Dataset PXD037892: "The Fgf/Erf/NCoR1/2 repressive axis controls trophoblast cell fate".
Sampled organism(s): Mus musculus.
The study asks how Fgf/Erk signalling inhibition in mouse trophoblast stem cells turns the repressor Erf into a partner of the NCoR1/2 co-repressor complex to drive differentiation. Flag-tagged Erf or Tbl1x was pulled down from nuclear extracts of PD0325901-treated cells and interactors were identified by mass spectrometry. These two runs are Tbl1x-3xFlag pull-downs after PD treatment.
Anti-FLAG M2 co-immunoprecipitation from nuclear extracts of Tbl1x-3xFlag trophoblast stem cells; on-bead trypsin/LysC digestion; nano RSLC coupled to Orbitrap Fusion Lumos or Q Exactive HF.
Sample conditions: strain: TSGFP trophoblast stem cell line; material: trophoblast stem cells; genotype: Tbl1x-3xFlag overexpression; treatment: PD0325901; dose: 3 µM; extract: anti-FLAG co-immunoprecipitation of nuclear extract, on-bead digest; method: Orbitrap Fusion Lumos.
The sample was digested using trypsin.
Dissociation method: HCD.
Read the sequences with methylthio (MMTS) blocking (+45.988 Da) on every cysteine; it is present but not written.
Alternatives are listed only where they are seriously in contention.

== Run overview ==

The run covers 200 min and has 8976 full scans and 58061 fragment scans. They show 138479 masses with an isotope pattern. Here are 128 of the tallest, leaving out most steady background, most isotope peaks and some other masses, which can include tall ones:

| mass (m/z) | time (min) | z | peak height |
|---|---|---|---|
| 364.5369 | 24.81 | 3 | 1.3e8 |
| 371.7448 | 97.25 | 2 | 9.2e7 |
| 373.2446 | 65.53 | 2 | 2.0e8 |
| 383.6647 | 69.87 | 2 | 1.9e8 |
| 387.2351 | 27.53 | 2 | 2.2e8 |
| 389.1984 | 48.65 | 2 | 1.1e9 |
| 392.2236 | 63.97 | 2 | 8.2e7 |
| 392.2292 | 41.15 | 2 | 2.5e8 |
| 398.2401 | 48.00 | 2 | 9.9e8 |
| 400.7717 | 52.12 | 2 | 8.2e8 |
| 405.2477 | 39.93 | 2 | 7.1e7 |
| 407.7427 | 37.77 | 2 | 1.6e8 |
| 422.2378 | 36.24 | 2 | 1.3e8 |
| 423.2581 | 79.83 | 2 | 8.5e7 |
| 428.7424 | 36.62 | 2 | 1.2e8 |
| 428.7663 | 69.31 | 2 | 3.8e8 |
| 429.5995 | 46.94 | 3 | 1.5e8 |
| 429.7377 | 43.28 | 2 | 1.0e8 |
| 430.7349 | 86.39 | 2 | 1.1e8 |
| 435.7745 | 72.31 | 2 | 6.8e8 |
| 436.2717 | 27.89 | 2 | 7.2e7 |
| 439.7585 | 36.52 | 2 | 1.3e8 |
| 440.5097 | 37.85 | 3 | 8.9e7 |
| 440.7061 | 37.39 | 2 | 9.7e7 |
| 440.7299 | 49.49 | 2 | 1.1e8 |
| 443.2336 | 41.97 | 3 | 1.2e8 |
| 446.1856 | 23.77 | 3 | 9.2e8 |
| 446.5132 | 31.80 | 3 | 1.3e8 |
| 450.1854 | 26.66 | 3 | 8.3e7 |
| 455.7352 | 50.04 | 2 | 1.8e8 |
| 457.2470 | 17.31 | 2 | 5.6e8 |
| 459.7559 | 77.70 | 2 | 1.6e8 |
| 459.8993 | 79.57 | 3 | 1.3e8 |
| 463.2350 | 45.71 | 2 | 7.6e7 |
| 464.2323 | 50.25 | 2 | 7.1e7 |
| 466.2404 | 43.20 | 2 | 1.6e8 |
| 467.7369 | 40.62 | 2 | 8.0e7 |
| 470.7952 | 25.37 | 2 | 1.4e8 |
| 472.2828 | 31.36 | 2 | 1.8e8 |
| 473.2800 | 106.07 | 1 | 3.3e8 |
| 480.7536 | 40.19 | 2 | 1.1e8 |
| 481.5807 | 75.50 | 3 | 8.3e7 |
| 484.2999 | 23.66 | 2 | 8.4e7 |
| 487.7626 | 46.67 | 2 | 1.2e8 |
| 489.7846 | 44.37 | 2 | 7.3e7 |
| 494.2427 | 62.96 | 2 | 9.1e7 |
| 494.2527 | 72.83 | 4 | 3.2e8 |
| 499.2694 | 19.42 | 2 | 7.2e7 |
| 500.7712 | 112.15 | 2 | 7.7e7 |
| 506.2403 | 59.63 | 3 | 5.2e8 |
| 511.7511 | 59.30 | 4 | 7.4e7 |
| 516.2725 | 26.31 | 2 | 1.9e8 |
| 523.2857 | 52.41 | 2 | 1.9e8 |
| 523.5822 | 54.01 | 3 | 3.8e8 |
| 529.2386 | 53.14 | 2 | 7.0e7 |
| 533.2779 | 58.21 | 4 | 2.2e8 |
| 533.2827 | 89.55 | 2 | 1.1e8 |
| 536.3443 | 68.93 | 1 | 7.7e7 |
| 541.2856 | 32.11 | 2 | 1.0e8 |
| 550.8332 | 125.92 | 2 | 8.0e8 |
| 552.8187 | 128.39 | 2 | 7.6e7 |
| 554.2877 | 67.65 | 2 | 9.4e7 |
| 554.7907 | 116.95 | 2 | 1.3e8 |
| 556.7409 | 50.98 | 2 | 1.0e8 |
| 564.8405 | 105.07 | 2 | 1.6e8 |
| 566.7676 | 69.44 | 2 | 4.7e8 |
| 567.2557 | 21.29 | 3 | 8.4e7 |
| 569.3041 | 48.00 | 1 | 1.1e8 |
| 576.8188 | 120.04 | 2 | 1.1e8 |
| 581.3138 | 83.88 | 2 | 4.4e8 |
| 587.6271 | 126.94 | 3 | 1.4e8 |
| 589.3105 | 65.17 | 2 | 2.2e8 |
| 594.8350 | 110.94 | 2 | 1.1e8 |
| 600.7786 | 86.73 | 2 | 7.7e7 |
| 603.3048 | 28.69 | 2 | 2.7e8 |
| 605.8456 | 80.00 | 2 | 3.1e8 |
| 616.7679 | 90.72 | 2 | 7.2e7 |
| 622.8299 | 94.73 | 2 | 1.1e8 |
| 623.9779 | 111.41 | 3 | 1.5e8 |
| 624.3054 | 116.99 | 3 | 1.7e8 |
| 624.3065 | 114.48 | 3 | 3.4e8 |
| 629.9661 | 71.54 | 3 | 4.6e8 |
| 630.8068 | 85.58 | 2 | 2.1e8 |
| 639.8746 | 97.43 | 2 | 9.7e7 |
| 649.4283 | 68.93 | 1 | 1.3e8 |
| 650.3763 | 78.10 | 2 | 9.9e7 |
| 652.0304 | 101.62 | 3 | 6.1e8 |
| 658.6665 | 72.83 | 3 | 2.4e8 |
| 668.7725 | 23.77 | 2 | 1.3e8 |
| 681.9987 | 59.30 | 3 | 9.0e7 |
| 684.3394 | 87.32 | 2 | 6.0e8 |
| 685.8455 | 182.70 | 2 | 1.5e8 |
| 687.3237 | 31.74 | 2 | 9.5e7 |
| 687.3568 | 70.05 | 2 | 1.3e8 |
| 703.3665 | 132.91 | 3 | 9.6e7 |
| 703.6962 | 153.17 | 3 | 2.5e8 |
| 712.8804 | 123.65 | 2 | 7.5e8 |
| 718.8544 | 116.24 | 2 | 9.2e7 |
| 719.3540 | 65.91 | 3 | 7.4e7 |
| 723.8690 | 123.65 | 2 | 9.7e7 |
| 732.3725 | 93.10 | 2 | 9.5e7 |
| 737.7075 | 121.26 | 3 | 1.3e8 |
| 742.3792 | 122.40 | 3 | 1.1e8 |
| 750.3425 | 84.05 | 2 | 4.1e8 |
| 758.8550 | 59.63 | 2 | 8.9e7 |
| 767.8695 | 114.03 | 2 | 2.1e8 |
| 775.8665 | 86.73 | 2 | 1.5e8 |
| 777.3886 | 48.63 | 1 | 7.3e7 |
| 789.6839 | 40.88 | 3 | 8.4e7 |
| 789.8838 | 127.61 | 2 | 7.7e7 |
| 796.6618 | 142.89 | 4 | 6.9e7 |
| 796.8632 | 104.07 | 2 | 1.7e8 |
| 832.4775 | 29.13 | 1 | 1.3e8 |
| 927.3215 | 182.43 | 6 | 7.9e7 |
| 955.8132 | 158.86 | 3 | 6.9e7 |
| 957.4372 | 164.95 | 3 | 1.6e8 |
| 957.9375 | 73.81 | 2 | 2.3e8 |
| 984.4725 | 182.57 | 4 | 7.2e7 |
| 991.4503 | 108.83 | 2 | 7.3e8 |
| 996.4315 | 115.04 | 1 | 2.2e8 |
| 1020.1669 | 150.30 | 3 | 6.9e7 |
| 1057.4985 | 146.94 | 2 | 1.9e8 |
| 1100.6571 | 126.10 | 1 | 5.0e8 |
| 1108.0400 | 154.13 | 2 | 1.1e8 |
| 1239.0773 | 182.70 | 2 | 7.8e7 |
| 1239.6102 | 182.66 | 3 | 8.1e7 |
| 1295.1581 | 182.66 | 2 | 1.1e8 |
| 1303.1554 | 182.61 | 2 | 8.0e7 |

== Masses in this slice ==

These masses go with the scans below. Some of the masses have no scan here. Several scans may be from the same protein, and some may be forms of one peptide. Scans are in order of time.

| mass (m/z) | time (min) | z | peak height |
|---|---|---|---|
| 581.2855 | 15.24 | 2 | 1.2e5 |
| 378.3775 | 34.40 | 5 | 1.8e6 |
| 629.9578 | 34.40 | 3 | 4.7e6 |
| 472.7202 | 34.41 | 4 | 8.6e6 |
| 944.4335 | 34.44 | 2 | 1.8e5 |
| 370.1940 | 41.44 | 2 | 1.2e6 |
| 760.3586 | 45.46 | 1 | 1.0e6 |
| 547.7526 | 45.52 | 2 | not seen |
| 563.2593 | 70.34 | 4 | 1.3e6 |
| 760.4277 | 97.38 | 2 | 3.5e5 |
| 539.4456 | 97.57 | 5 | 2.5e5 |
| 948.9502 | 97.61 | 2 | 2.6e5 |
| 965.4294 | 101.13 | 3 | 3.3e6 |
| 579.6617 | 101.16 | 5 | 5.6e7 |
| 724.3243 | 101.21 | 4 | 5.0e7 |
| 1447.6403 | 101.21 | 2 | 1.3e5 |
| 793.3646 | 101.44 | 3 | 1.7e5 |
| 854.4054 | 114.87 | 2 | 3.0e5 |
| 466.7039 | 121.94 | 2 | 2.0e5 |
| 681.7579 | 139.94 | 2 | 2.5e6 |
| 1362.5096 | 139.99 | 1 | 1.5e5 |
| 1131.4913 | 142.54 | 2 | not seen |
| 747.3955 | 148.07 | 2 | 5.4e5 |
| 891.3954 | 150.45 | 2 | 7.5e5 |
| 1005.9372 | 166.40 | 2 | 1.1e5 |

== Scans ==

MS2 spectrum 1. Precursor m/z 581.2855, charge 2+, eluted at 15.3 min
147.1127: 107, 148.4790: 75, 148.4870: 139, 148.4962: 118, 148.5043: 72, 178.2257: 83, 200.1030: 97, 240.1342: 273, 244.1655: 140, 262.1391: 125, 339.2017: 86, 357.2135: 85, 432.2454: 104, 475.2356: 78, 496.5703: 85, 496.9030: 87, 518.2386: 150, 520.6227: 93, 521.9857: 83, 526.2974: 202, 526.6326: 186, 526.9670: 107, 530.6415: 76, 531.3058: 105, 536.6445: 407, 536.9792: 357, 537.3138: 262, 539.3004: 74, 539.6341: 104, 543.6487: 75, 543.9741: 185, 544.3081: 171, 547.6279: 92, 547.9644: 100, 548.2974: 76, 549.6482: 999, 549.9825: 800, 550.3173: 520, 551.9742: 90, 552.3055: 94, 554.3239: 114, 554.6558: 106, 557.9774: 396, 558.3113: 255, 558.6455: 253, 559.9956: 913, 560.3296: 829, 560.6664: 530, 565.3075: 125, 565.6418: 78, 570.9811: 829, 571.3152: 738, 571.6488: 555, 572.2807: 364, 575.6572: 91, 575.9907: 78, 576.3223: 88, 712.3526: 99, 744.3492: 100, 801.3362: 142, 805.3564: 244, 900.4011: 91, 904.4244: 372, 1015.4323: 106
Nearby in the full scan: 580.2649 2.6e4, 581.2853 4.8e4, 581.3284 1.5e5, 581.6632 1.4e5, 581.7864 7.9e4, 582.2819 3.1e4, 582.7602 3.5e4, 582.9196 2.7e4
Proposed peptide: EKVEEDTSPK
Probability: 0.90
Fragment matches: 904.4244: y8; 572.2807: prec-H2O++; 240.1342: b2-H2O; 805.3564: y7; 244.1655: y2; 147.1127: y1; 432.2454: y4; 900.4011: b8-H2O; 339.2017: b3-H2O; 357.2135: b3

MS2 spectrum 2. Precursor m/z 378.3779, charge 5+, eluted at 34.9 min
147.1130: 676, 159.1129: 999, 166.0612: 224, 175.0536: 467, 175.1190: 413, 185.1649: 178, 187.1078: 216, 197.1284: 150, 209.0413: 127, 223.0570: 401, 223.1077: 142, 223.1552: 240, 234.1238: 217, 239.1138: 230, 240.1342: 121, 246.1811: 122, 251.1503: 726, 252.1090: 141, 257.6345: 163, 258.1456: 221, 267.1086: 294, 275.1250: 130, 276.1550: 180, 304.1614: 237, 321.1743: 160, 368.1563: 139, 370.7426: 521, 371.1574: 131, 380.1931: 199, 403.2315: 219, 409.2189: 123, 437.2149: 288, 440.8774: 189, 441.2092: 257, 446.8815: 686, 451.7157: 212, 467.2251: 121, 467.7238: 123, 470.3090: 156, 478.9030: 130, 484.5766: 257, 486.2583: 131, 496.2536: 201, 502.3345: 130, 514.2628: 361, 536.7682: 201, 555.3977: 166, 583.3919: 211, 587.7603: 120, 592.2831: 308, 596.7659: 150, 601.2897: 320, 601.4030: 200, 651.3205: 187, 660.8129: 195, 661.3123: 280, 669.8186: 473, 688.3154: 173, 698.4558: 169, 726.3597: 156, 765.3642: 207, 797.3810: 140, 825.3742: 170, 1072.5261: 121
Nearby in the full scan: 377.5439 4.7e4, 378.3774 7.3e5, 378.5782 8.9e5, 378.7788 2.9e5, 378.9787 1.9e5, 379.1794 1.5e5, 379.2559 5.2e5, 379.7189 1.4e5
Proposed peptide: TCSVLHEGLHNHHTEK
Probability: 0.99
Fragment matches: 446.8815: y11+++; 147.1130: y1; 669.8186: y11++; 223.0570: a2; 514.2628: y4; 601.2897: y10++; 592.2831: y10-H2O++; 437.2149: internal LHEG; 661.3123: y11-H2O++ iso1; 484.5766: y12+++; 258.1456: y2-H2O; 451.7157: y7++; 765.3642: y6; 496.2536: y4-H2O; 536.7682: y9++; 380.1931: internal LHE; 660.8129: y11-H2O++; 651.3205: y5; 276.1550: y2; 257.6345: y4++; 726.3597: y12++; 368.1563: internal HTE; 1072.5261: y9

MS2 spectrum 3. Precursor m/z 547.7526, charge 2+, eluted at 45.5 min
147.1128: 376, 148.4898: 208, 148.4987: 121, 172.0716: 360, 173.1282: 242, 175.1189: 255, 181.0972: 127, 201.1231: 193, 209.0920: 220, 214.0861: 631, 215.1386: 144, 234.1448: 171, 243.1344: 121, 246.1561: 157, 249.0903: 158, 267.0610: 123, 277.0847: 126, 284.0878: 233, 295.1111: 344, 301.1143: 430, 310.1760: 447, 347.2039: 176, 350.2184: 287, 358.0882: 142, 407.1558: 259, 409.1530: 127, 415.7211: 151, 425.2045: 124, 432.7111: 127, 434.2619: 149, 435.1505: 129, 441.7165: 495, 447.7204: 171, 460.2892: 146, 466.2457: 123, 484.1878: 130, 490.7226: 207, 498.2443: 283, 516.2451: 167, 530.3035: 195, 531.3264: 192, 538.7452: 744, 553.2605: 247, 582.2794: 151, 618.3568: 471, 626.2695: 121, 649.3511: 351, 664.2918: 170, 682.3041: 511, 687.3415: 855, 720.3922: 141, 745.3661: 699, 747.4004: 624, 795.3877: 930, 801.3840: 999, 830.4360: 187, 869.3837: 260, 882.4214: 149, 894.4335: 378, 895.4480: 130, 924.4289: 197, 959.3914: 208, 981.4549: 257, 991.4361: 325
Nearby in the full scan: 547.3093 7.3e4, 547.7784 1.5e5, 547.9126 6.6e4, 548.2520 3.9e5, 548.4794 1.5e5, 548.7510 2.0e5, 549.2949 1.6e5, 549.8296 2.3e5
Proposed peptide: QPCASQSSLK
Probability: 0.90
Fragment matches: 538.7452: prec-H2O++; 147.1128: y1; 649.3511: y6; 869.3837: y8; 209.0920: b2-NH3; 434.2619: y4; 358.0882: b3-NH3; 720.3922: y7

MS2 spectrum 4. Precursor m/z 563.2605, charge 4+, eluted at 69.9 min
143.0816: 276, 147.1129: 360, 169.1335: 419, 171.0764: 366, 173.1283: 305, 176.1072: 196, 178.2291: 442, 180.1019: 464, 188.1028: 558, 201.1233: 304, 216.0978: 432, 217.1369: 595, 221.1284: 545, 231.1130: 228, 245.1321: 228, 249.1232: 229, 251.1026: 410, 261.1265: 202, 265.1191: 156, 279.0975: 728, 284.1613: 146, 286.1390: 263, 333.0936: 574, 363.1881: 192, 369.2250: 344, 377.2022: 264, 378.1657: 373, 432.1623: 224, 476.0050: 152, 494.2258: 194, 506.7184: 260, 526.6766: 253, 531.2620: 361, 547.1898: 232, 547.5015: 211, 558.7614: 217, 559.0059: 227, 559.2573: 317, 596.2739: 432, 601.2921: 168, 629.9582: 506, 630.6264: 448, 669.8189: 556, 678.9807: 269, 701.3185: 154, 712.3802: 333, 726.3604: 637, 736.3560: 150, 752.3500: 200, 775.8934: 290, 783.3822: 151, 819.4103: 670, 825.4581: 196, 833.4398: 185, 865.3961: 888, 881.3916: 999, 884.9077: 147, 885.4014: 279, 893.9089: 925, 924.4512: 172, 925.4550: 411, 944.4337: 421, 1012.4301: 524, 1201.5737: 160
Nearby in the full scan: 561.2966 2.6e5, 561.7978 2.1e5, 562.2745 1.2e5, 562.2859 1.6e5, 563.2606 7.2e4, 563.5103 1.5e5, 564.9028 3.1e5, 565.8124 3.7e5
Against scan 2, the neutral mass is about 362.16 Da heavier. The peaks in common include scan 2's y1, y10++, y11++ and y12++.
Proposed peptide: NTFTCSVLHEGLHNHHTEK
Probability: 0.99
Fragment matches: 893.9089: y15++; 819.4103: y14++; 726.3604: y12++; 188.1028: a2; 669.8189: y11++; 629.9582: y16+++; 180.1019: y3-H2O++; 596.2739: y15+++; 216.0978: b2; 944.4337: y16++; 147.1129: y1; 559.2573: prec-NH3++++ iso1; 775.8934: y13++; 885.4014: y7-NH3; 678.9807: y17+++; 377.2022: y3; 249.1232: y4-NH3++; 559.0059: prec-NH3++++; 558.7614: prec-H2O++++; 601.2921: y10++; 1201.5737: y10; 884.9077: y15-H2O++

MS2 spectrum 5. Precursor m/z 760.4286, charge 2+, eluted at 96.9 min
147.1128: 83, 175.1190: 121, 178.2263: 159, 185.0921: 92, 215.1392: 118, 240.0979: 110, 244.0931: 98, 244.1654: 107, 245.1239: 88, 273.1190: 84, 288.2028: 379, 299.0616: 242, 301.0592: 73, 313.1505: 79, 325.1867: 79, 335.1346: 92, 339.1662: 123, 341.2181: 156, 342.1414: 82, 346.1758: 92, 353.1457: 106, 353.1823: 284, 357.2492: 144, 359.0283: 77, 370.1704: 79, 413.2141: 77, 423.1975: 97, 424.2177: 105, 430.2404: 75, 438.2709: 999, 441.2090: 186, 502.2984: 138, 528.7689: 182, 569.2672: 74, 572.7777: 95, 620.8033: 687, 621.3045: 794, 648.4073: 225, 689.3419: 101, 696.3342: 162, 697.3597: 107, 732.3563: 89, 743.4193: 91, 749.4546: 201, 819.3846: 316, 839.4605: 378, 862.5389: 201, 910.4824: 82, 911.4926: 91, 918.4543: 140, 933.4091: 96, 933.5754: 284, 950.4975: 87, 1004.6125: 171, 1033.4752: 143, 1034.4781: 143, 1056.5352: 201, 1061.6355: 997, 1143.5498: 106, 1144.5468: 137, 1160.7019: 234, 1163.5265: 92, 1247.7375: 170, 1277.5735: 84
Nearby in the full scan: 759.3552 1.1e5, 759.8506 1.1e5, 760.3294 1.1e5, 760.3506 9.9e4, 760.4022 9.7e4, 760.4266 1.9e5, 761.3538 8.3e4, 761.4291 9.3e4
Proposed peptide: GSGASVGAALTPLPPPK
Probability: 0.99
Fragment matches: 438.2709: y4; 1061.6355: y11; 933.5754: y9; 1160.7019: y12; 648.4073: y6; 749.4546: y7; 862.5389: y8; 441.2090: b6-H2O; 1004.6125: y10; 1247.7375: y13; 341.2181: y3; 502.2984: internal PLPPP; 244.1654: y2; 245.1239: a4; 273.1190: b4; 147.1128: y1; 342.1414: b5-H2O; 569.2672: b8-H2O

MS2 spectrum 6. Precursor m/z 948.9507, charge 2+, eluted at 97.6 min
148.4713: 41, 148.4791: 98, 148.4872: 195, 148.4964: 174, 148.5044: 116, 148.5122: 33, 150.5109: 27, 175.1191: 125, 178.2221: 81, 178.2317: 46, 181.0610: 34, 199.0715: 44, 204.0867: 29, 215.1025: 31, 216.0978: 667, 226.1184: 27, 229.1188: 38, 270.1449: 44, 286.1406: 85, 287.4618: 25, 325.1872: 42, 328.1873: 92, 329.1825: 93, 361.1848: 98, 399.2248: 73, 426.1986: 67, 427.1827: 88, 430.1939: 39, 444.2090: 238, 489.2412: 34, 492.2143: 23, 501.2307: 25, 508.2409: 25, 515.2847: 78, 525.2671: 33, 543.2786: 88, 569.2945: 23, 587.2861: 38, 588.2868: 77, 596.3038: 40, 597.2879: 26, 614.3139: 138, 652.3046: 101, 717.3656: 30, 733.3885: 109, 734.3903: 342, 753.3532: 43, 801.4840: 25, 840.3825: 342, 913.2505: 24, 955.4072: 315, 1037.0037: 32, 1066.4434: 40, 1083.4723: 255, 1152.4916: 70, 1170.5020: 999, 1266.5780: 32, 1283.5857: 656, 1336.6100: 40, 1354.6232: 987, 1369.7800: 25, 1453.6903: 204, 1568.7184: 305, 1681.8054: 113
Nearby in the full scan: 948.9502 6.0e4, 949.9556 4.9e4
Proposed peptide: SQIDVALSQDSTYQGER
Probability: 0.99
Fragment matches: 1170.5020: y10; 1354.6232: y12; 216.0978: b2; 1283.5857: y11; 840.3825: y7; 955.4072: y8; 1568.7184: y14; 1083.4723: y9; 444.2090: b4; 1453.6903: y13; 614.3139: b6; 175.1191: y1; 1681.8054: y15; 652.3046: y5; 361.1848: y3; 329.1825: b3; 328.1873: internal IDV; 543.2786: b5; 427.1827: b4-NH3; 286.1406: internal DVA; 515.2847: a5; 399.2248: internal IDVA; 1152.4916: y10-H2O; 426.1986: b4-H2O; 199.0715: b2-NH3; 753.3532: y6; 1066.4434: y9-NH3; 1336.6100: y12-H2O; 596.3038: b6-H2O; 229.1188: internal ID; 489.2412: y4; 525.2671: b5-H2O; 215.1025: internal DV; 597.2879: b6-NH3

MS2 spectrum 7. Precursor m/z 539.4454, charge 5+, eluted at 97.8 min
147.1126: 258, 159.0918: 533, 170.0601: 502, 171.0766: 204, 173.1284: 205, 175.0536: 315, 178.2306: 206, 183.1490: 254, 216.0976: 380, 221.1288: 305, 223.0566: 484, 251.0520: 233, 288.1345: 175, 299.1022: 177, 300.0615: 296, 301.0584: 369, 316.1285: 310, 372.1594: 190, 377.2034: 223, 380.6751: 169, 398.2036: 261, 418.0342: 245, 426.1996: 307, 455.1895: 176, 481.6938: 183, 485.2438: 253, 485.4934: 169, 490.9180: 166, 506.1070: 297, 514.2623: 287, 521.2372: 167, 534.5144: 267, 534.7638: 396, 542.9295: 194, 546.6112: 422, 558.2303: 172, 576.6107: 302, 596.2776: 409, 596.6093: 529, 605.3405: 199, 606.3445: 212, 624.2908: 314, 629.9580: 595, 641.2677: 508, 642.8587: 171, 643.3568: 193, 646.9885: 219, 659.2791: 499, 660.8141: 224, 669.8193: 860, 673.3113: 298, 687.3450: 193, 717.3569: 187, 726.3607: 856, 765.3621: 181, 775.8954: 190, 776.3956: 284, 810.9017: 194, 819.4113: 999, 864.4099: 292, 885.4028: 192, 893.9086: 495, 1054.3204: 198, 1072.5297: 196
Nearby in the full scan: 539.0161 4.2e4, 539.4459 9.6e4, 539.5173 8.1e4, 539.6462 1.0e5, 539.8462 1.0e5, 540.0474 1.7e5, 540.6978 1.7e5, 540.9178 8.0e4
Against scan 4, this peptide measures about 443.18 Da heavier. Recurring here: that scan's y3, y11++, y12++, y13++, y14++, y15++, y15+++ and y16+++. Shifted by that mass: that scan's b2 to 659.2791 (b6 here).
Proposed peptide: WEAGNTFTCSVLHEGLHNHHTEK
Probability: 0.99
Fragment matches: 819.4113: y14++; 669.8193: y11++; 726.3607: y12++; 629.9580: y16+++; 159.0918: immonium W; 596.6093: y15+++ iso1; 641.2677: b6-H2O; 659.2791: b6; 893.9086: y15++; 223.0566: internal TC-CO; 546.6112: y14+++; 596.2776: y15+++; 216.0976: internal NT; 316.1285: b2; 514.2623: y4; 776.3956: y13++ iso1; 147.1126: y1; 251.0520: internal TC; 660.8141: y11-H2O++; 377.2034: y3; 1072.5297: y9; 810.9017: y14-NH3++; 885.4028: y7-NH3; 775.8954: y13++; 717.3569: y12-H2O++; 765.3621: y6; 288.1345: a2; 558.2303: b5

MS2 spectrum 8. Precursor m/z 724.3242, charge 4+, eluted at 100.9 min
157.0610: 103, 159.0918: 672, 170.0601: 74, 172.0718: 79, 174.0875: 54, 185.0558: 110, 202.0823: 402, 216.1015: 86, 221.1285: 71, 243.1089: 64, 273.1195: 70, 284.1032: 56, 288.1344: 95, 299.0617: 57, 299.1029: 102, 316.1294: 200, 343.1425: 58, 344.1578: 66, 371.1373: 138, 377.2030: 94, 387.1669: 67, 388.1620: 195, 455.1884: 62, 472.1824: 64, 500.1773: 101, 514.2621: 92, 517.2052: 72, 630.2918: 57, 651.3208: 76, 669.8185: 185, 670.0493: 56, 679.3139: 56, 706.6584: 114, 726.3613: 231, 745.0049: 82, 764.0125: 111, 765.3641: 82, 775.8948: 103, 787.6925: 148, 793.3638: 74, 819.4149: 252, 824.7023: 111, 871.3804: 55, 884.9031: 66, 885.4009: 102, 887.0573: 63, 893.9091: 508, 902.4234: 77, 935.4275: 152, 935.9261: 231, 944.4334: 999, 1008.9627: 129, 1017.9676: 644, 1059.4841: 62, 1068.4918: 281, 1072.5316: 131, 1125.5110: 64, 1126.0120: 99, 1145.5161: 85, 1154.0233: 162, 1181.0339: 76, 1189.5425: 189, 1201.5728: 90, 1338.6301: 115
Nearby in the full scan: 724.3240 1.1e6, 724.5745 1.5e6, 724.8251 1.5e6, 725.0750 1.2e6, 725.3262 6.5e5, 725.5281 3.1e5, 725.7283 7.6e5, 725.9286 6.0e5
Compared with scan 7, the neutral mass is about 201.08 Da heavier. Recurring here: scan 7's y4, y6, y9, y11++, y12++, y13++, y14++ and y15++. Shifted by that mass: that scan's b2 to 517.2052 (b4 here).
Proposed peptide: SNWEAGNTFTCSVLHEGLHNHHTEK
Probability: 0.99
Fragment matches: 944.4334: y16++; 159.0918: immonium W; 1017.9676: y17++; 893.9091: y15++; 202.0823: b2; 1068.4918: y18++; 819.4149: y14++; 726.3613: y12++; 935.9261: y16-NH3++; 316.1294: internal WE; 388.1620: b3; 1189.5425: y21++; 669.8185: y11++; 1154.0233: y20++; 935.4275: y16-H2O++; 371.1373: b3-NH3; 1072.5316: y9; 1008.9627: y17-H2O++; 1338.6301: y11; 185.0558: b2-NH3; 775.8948: y13++; 885.4009: y7-NH3; 500.1773: b4-NH3; 1126.0120: y19++ iso1; 288.1344: internal WE-CO; 377.2030: y3; 514.2621: y4; 1201.5728: y10; 1145.5161: y20-NH3++; 765.3641: y6; 172.0718: internal GN; 902.4234: y7; 651.3208: y5; 1181.0339: y21-NH3++; 793.3638: y21+++; 517.2052: b4; 273.1195: internal GNT; 387.1669: internal WEA; 344.1578: internal AGNT; 884.9031: y15-H2O++; 1125.5110: y19++; 243.1089: internal AGN; 1059.4841: y18-H2O++; 174.0875: a2

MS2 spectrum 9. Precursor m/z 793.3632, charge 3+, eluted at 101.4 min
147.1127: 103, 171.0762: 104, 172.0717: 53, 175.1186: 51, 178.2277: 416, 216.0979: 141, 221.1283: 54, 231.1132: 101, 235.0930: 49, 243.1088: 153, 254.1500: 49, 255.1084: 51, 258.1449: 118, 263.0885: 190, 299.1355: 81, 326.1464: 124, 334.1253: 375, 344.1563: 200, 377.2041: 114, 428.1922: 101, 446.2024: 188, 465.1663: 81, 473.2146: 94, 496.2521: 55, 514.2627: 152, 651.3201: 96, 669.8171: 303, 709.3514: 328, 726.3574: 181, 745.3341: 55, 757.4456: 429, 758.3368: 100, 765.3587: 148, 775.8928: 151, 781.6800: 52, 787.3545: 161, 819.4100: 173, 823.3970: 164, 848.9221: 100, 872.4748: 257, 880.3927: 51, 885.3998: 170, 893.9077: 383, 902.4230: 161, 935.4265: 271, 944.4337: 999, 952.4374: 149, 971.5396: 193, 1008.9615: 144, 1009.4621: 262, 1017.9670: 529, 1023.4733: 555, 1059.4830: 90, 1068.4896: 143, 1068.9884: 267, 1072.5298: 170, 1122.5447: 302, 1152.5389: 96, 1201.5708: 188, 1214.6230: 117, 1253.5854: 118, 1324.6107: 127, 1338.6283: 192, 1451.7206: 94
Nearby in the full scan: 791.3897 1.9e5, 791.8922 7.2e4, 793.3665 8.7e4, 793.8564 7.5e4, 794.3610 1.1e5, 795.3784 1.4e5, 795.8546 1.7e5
Against scan 4, the neutral mass is about 128.05 Da heavier. Recurring here: scan 4's y3, y10, y11++, y12++, y13++, y14++, y15++ and y16++. Moved by the same mass: scan 4's b2 to 344.1563 (b4 here).
Proposed peptide: AGNTFTCSVLHEGLHNHHTEK
Probability: 0.99
Fragment matches: 944.4337: y16++; 1017.9670: y17++; 893.9077: y15++; 669.8171: y11++; 935.4265: y16-H2O++; 1068.9884: y18++ iso1; 1009.4621: y17-NH3++; 344.1563: b4; 1338.6283: y11; 1201.5708: y10; 726.3574: y12++; 819.4100: y14++; 1072.5298: y9; 885.3998: y7-NH3; 787.3545: prec-H2O+++; 902.4230: y7; 243.1088: b3; 514.2627: y4; 775.8928: y13++; 765.3587: y6; 1008.9615: y17-H2O++; 1068.4896: y18++; 216.0979: internal NT; 326.1464: b4-H2O; 258.1449: y2-H2O; 377.2041: y3; 147.1127: y1; 651.3201: y5; 473.2146: b5-H2O; 1451.7206: y12; 1059.4830: y18-H2O++; 496.2521: y4-H2O; 172.0717: internal GN

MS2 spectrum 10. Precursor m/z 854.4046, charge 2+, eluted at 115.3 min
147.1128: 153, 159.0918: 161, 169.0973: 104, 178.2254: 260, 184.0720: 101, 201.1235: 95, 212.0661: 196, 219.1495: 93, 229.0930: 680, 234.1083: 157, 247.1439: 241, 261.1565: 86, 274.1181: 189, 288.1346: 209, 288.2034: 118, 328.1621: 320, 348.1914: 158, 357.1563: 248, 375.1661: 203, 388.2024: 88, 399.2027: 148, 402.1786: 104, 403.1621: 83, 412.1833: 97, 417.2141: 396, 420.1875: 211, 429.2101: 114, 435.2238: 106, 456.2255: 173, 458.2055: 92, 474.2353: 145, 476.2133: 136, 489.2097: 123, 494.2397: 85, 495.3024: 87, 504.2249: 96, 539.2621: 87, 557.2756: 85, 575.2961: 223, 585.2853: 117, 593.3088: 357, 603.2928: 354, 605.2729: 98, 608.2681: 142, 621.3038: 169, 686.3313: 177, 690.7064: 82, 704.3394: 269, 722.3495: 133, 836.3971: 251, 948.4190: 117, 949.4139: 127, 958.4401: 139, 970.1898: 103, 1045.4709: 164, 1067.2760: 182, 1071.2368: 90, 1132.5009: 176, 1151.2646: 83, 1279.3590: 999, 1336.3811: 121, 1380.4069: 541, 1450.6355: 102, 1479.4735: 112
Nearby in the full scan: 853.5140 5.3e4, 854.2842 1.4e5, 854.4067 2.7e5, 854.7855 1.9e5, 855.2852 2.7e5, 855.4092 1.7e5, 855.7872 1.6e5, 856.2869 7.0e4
Proposed peptide: not identified

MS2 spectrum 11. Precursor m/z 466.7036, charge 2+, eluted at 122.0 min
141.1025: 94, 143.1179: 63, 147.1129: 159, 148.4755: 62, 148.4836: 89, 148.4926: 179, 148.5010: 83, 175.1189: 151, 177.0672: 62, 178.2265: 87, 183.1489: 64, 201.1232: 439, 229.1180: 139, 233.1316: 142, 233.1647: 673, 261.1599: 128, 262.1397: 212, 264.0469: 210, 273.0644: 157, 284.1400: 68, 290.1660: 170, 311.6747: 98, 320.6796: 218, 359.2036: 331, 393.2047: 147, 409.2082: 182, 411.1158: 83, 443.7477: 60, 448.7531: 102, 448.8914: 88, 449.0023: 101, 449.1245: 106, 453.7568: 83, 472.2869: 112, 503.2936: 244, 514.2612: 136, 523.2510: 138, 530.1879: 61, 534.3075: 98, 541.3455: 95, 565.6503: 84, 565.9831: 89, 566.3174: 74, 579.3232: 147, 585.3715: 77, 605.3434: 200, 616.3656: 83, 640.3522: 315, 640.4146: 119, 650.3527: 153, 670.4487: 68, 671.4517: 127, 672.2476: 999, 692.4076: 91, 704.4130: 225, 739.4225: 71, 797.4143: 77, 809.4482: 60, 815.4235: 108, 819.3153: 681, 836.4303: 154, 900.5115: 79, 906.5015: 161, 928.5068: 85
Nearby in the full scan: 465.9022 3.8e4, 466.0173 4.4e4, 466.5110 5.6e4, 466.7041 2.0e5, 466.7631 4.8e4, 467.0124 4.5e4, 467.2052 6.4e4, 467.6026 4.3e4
Proposed peptide: LFCNFDK
Probability: 0.99
Fragment matches: 672.2476: y5; 819.3153: y6; 233.1647: a2; 262.1397: y2; 409.2082: y3; 147.1129: y1; 523.2510: y4; 261.1599: b2; 411.1158: internal FCN

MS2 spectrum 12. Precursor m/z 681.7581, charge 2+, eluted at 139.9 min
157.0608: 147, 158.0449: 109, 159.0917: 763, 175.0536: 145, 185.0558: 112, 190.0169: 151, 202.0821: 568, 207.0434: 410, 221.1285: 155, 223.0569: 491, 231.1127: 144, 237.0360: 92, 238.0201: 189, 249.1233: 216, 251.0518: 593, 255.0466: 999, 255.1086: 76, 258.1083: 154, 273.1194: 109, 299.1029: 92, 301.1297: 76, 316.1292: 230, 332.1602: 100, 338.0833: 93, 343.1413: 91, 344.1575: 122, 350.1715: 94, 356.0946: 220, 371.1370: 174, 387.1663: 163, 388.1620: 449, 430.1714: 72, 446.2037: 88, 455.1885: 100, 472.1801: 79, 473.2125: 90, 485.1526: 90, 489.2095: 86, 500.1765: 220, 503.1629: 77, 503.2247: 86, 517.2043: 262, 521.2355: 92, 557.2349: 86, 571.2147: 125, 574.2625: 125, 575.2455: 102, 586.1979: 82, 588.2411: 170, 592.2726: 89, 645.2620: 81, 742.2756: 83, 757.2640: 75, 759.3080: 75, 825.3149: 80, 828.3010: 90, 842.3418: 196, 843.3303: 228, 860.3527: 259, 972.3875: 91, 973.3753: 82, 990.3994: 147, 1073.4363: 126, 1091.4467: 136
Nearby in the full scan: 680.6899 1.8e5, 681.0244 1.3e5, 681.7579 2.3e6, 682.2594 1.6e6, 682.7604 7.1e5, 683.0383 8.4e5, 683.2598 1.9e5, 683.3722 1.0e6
Compared with scan 8, the neutral mass is about 1531.77 Da lighter. The peaks in common include that scan's b2, b3 and b4.
Proposed peptide: SNWEAGNTFTCS
Probability: 0.99
Fragment matches: 255.0466: y2; 159.0917: immonium W; 251.0518: internal TC; 202.0821: b2; 223.0569: internal TC-CO; 388.1620: b3; 517.2043: b4; 860.3527: b8; 316.1292: internal WE; 843.3303: b8-NH3; 356.0946: y3; 500.1765: b4-NH3; 249.1233: internal TF; 842.3418: b8-H2O; 371.1370: b3-NH3; 588.2411: b5; 387.1663: internal WEA; 221.1285: internal TF-CO; 258.1083: internal EAG; 990.3994: b9-NH3; 231.1127: internal TF-H2O; 1091.4467: b10-NH3; 571.2147: b5-NH3; 344.1575: internal AGNT; 185.0558: b2-NH3; 273.1194: internal GNT; 332.1602: internal TFT-H2O; 350.1715: internal TFT; 338.0833: y3-H2O; 237.0360: y2-H2O; 828.3010: y8-H2O; 485.1526: y4-H2O; 489.2095: a4; 742.2756: b7-NH3; 586.1979: y5-H2O; 645.2620: b6; 503.1629: y4; 301.1297: internal NW; 255.1086: internal GNT-H2O; 757.2640: y7-H2O; 759.3080: b7; 430.1714: internal NWE

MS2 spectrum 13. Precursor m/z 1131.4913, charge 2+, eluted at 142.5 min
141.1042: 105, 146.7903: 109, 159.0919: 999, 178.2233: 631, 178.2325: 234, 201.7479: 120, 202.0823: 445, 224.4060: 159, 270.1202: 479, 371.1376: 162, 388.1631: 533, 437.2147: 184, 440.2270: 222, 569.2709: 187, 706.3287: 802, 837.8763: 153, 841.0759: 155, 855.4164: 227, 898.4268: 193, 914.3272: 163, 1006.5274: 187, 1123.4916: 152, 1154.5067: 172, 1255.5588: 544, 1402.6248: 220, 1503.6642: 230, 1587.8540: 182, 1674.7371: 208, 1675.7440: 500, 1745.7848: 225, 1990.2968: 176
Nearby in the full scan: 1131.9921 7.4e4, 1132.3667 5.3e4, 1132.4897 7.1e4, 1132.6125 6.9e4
Relative to scan 8, this peptide measures about 632.30 Da lighter. The peaks in common include that scan's b2 and b3. Moved by the same mass, divided by the ion's charge: that scan's y7 to 270.1202 (y2 here), y9 to 440.2270 (y4 here), y10 to 569.2709 (y5 here), y11 to 706.3287 (y6 here), y20++ to 837.8763 (y15++ here).
Proposed peptide: SNWEAGNTFTCSVLHEGLHN
Probability: 0.99
Fragment matches: 159.0919: immonium W; 706.3287: y6; 1255.5588: y11; 388.1631: b3; 270.1202: y2; 202.0823: b2; 1503.6642: y13; 1745.7848: y16; 440.2270: y4; 1402.6248: y12; 1674.7371: y15; 569.2709: y5; 437.2147: internal LHEG; 1154.5067: y10; 371.1376: b3-NH3; 837.8763: y15++

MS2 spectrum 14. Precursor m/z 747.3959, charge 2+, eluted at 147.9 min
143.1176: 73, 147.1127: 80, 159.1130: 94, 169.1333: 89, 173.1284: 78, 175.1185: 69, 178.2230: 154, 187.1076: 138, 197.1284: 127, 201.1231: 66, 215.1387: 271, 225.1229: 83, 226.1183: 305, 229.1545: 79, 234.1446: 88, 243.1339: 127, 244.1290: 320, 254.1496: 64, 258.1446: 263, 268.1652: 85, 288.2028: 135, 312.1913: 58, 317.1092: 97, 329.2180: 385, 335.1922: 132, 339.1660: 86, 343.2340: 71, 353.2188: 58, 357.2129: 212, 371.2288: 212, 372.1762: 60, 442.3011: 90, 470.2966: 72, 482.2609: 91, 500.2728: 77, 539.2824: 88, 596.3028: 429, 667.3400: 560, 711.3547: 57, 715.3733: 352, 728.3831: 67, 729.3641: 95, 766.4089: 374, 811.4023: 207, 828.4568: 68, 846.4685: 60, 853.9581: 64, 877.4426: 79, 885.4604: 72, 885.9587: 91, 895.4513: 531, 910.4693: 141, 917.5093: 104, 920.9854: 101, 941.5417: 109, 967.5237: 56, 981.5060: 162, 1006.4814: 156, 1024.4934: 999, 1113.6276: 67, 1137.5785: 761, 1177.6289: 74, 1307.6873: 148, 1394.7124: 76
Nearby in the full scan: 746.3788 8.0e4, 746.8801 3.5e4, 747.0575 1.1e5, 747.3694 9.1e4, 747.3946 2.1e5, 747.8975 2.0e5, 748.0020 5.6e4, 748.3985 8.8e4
Proposed peptide: VSGLLEEVAGGFTSK
Probability: 0.99
Fragment matches: 1024.4934: y10; 1137.5785: y11; 667.3400: y7; 895.4513: y9; 596.3028: y6; 329.2180: a4; 766.4089: y8; 244.1290: b3; 226.1183: b3-H2O; 215.1387: internal LE-CO; 258.1446: internal SGL; 357.2129: b4; 371.2288: internal SGLL; 1006.4814: y10-H2O; 1307.6873: y13; 187.1076: b2; 335.1922: y3; 243.1339: internal LE; 159.1130: a2; 482.2609: y4; 442.3011: a5; 539.2824: y5; 234.1446: y2; 225.1229: internal LE-H2O; 147.1127: y1; 877.4426: y9-H2O; 1394.7124: y14; 470.2966: b5; 728.3831: b7; 372.1762: internal LEE

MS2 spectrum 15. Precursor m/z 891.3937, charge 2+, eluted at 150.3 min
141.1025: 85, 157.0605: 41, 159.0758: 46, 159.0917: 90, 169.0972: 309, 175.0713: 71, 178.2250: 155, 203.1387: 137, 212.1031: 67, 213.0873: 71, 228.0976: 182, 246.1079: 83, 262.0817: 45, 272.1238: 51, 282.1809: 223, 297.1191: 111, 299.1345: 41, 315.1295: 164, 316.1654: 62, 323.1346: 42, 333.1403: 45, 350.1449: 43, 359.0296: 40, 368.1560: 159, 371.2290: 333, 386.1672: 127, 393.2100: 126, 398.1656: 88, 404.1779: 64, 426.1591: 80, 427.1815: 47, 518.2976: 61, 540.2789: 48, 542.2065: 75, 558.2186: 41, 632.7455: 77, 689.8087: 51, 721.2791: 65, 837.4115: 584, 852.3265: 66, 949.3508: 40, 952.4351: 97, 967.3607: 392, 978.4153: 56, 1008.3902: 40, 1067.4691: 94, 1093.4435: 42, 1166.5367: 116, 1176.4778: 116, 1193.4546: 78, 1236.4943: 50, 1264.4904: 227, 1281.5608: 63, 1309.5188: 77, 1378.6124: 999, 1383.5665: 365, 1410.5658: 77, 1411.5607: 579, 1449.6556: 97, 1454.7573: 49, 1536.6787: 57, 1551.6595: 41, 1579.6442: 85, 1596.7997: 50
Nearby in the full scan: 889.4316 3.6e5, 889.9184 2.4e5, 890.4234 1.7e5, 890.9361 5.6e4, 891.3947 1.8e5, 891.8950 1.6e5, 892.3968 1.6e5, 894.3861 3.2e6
Proposed peptide: no confident match

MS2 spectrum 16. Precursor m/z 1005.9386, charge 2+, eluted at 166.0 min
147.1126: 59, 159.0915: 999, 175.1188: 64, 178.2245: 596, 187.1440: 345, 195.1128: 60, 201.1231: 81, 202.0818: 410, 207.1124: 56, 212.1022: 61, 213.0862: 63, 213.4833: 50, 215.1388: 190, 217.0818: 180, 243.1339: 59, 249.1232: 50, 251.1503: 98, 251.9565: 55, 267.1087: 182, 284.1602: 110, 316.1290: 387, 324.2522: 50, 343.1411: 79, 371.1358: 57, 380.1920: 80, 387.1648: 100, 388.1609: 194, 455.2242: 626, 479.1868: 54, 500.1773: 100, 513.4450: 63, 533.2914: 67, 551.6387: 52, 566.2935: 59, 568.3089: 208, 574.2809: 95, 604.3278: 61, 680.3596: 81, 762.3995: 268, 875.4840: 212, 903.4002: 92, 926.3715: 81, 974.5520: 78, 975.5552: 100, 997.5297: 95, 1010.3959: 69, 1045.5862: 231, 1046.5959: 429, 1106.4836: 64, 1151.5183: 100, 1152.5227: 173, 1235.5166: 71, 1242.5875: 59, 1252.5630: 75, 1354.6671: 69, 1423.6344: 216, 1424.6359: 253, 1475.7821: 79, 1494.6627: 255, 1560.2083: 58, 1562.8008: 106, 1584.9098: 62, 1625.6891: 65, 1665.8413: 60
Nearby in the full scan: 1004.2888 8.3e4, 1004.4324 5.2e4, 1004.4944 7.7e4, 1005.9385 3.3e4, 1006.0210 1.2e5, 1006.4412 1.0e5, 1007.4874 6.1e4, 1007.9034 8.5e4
Compared with scan 13, this peptide measures about 251.11 Da lighter. Shared peaks include that scan's b2 and b3. Shifted by that mass: scan 13's y6 to 455.2242 (y4 here), y10 to 903.4002 (y8 here), y12 to 1151.5183 (y10 here), y13 to 1252.5630 (y11 here), y15 to 1423.6344 (y13 here).
Proposed peptide: SNWEAGNTFTCSVLHEGL
Probability: 0.99
Fragment matches: 159.0915: immonium W; 455.2242: y4; 202.0818: b2; 1494.6627: y14; 1424.6359: y13 iso1; 1423.6344: y13; 568.3089: y5; 388.1609: b3; 500.1773: b4-NH3; 1151.5183: y10; 387.1648: internal WEA; 903.4002: y8; 380.1920: internal LHE; 1252.5630: y11; 371.1358: b3-NH3

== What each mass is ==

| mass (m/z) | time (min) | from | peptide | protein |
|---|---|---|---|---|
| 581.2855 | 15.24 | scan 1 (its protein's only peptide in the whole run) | EKVEEDTSPK | Chaf1a (rests on one peptide) |
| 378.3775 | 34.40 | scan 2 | TCSVLHEGLHNHHTEK | Ighg1 |
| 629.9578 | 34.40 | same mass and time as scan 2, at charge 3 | TCSVLHEGLHNHHTEK | Ighg1 |
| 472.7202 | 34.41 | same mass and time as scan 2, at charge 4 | TCSVLHEGLHNHHTEK | Ighg1 |
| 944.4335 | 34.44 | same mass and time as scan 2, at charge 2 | TCSVLHEGLHNHHTEK | Ighg1 |
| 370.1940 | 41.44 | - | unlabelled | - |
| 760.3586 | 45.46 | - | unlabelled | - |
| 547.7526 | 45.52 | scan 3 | QPCASQSSLK | Upf1 |
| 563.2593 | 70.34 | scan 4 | NTFTCSVLHEGLHNHHTEK | Ighg1 |
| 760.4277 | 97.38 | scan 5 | GSGASVGAALTPLPPPK | Ino80e |
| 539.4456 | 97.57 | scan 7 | WEAGNTFTCSVLHEGLHNHHTEK | Ighg1 |
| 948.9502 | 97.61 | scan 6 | SQIDVALSQDSTYQGER | Upf1 |
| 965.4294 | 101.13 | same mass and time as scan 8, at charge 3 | SNWEAGNTFTCSVLHEGLHNHHTEK | Ighg1 |
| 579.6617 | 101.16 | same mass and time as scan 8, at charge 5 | SNWEAGNTFTCSVLHEGLHNHHTEK | Ighg1 |
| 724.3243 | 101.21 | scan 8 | SNWEAGNTFTCSVLHEGLHNHHTEK | Ighg1 |
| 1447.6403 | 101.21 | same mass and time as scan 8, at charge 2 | SNWEAGNTFTCSVLHEGLHNHHTEK | Ighg1 |
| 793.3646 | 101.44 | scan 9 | AGNTFTCSVLHEGLHNHHTEK | Ighg1 |
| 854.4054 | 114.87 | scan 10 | unlabelled | - |
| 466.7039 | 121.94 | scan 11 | LFCNFDK | Msh6 |
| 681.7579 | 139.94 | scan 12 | SNWEAGNTFTCS | Ighg1 |
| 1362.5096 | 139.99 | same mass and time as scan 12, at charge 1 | SNWEAGNTFTCS | Ighg1 |
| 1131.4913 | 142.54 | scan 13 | SNWEAGNTFTCSVLHEGLHN | Ighg1 |
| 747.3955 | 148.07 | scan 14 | VSGLLEEVAGGFTSK | Msh6 |
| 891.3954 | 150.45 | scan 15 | unlabelled | - |
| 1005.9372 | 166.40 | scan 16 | SNWEAGNTFTCSVLHEGL | Ighg1 |

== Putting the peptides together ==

- Scans 2, 4, 7, 8, 9, 12, 13 and 16: 8 peptides of Ig gamma-1 chain C region secreted form (Ighg1, P01868). These scans cover residues 292-316 of its 324 residues.
- Scans 3 and 6: 2 peptides of Regulator of nonsense transcripts 1 (Upf1, Q9EPU0). These scans cover residues 206-215 and 1095-1111 of its 1124 residues.
- Scans 11 and 14: 2 peptides of DNA mismatch repair protein Msh6 (Msh6, P54276). These scans cover residues 868-882 and 1033-1039 of its 1358 residues.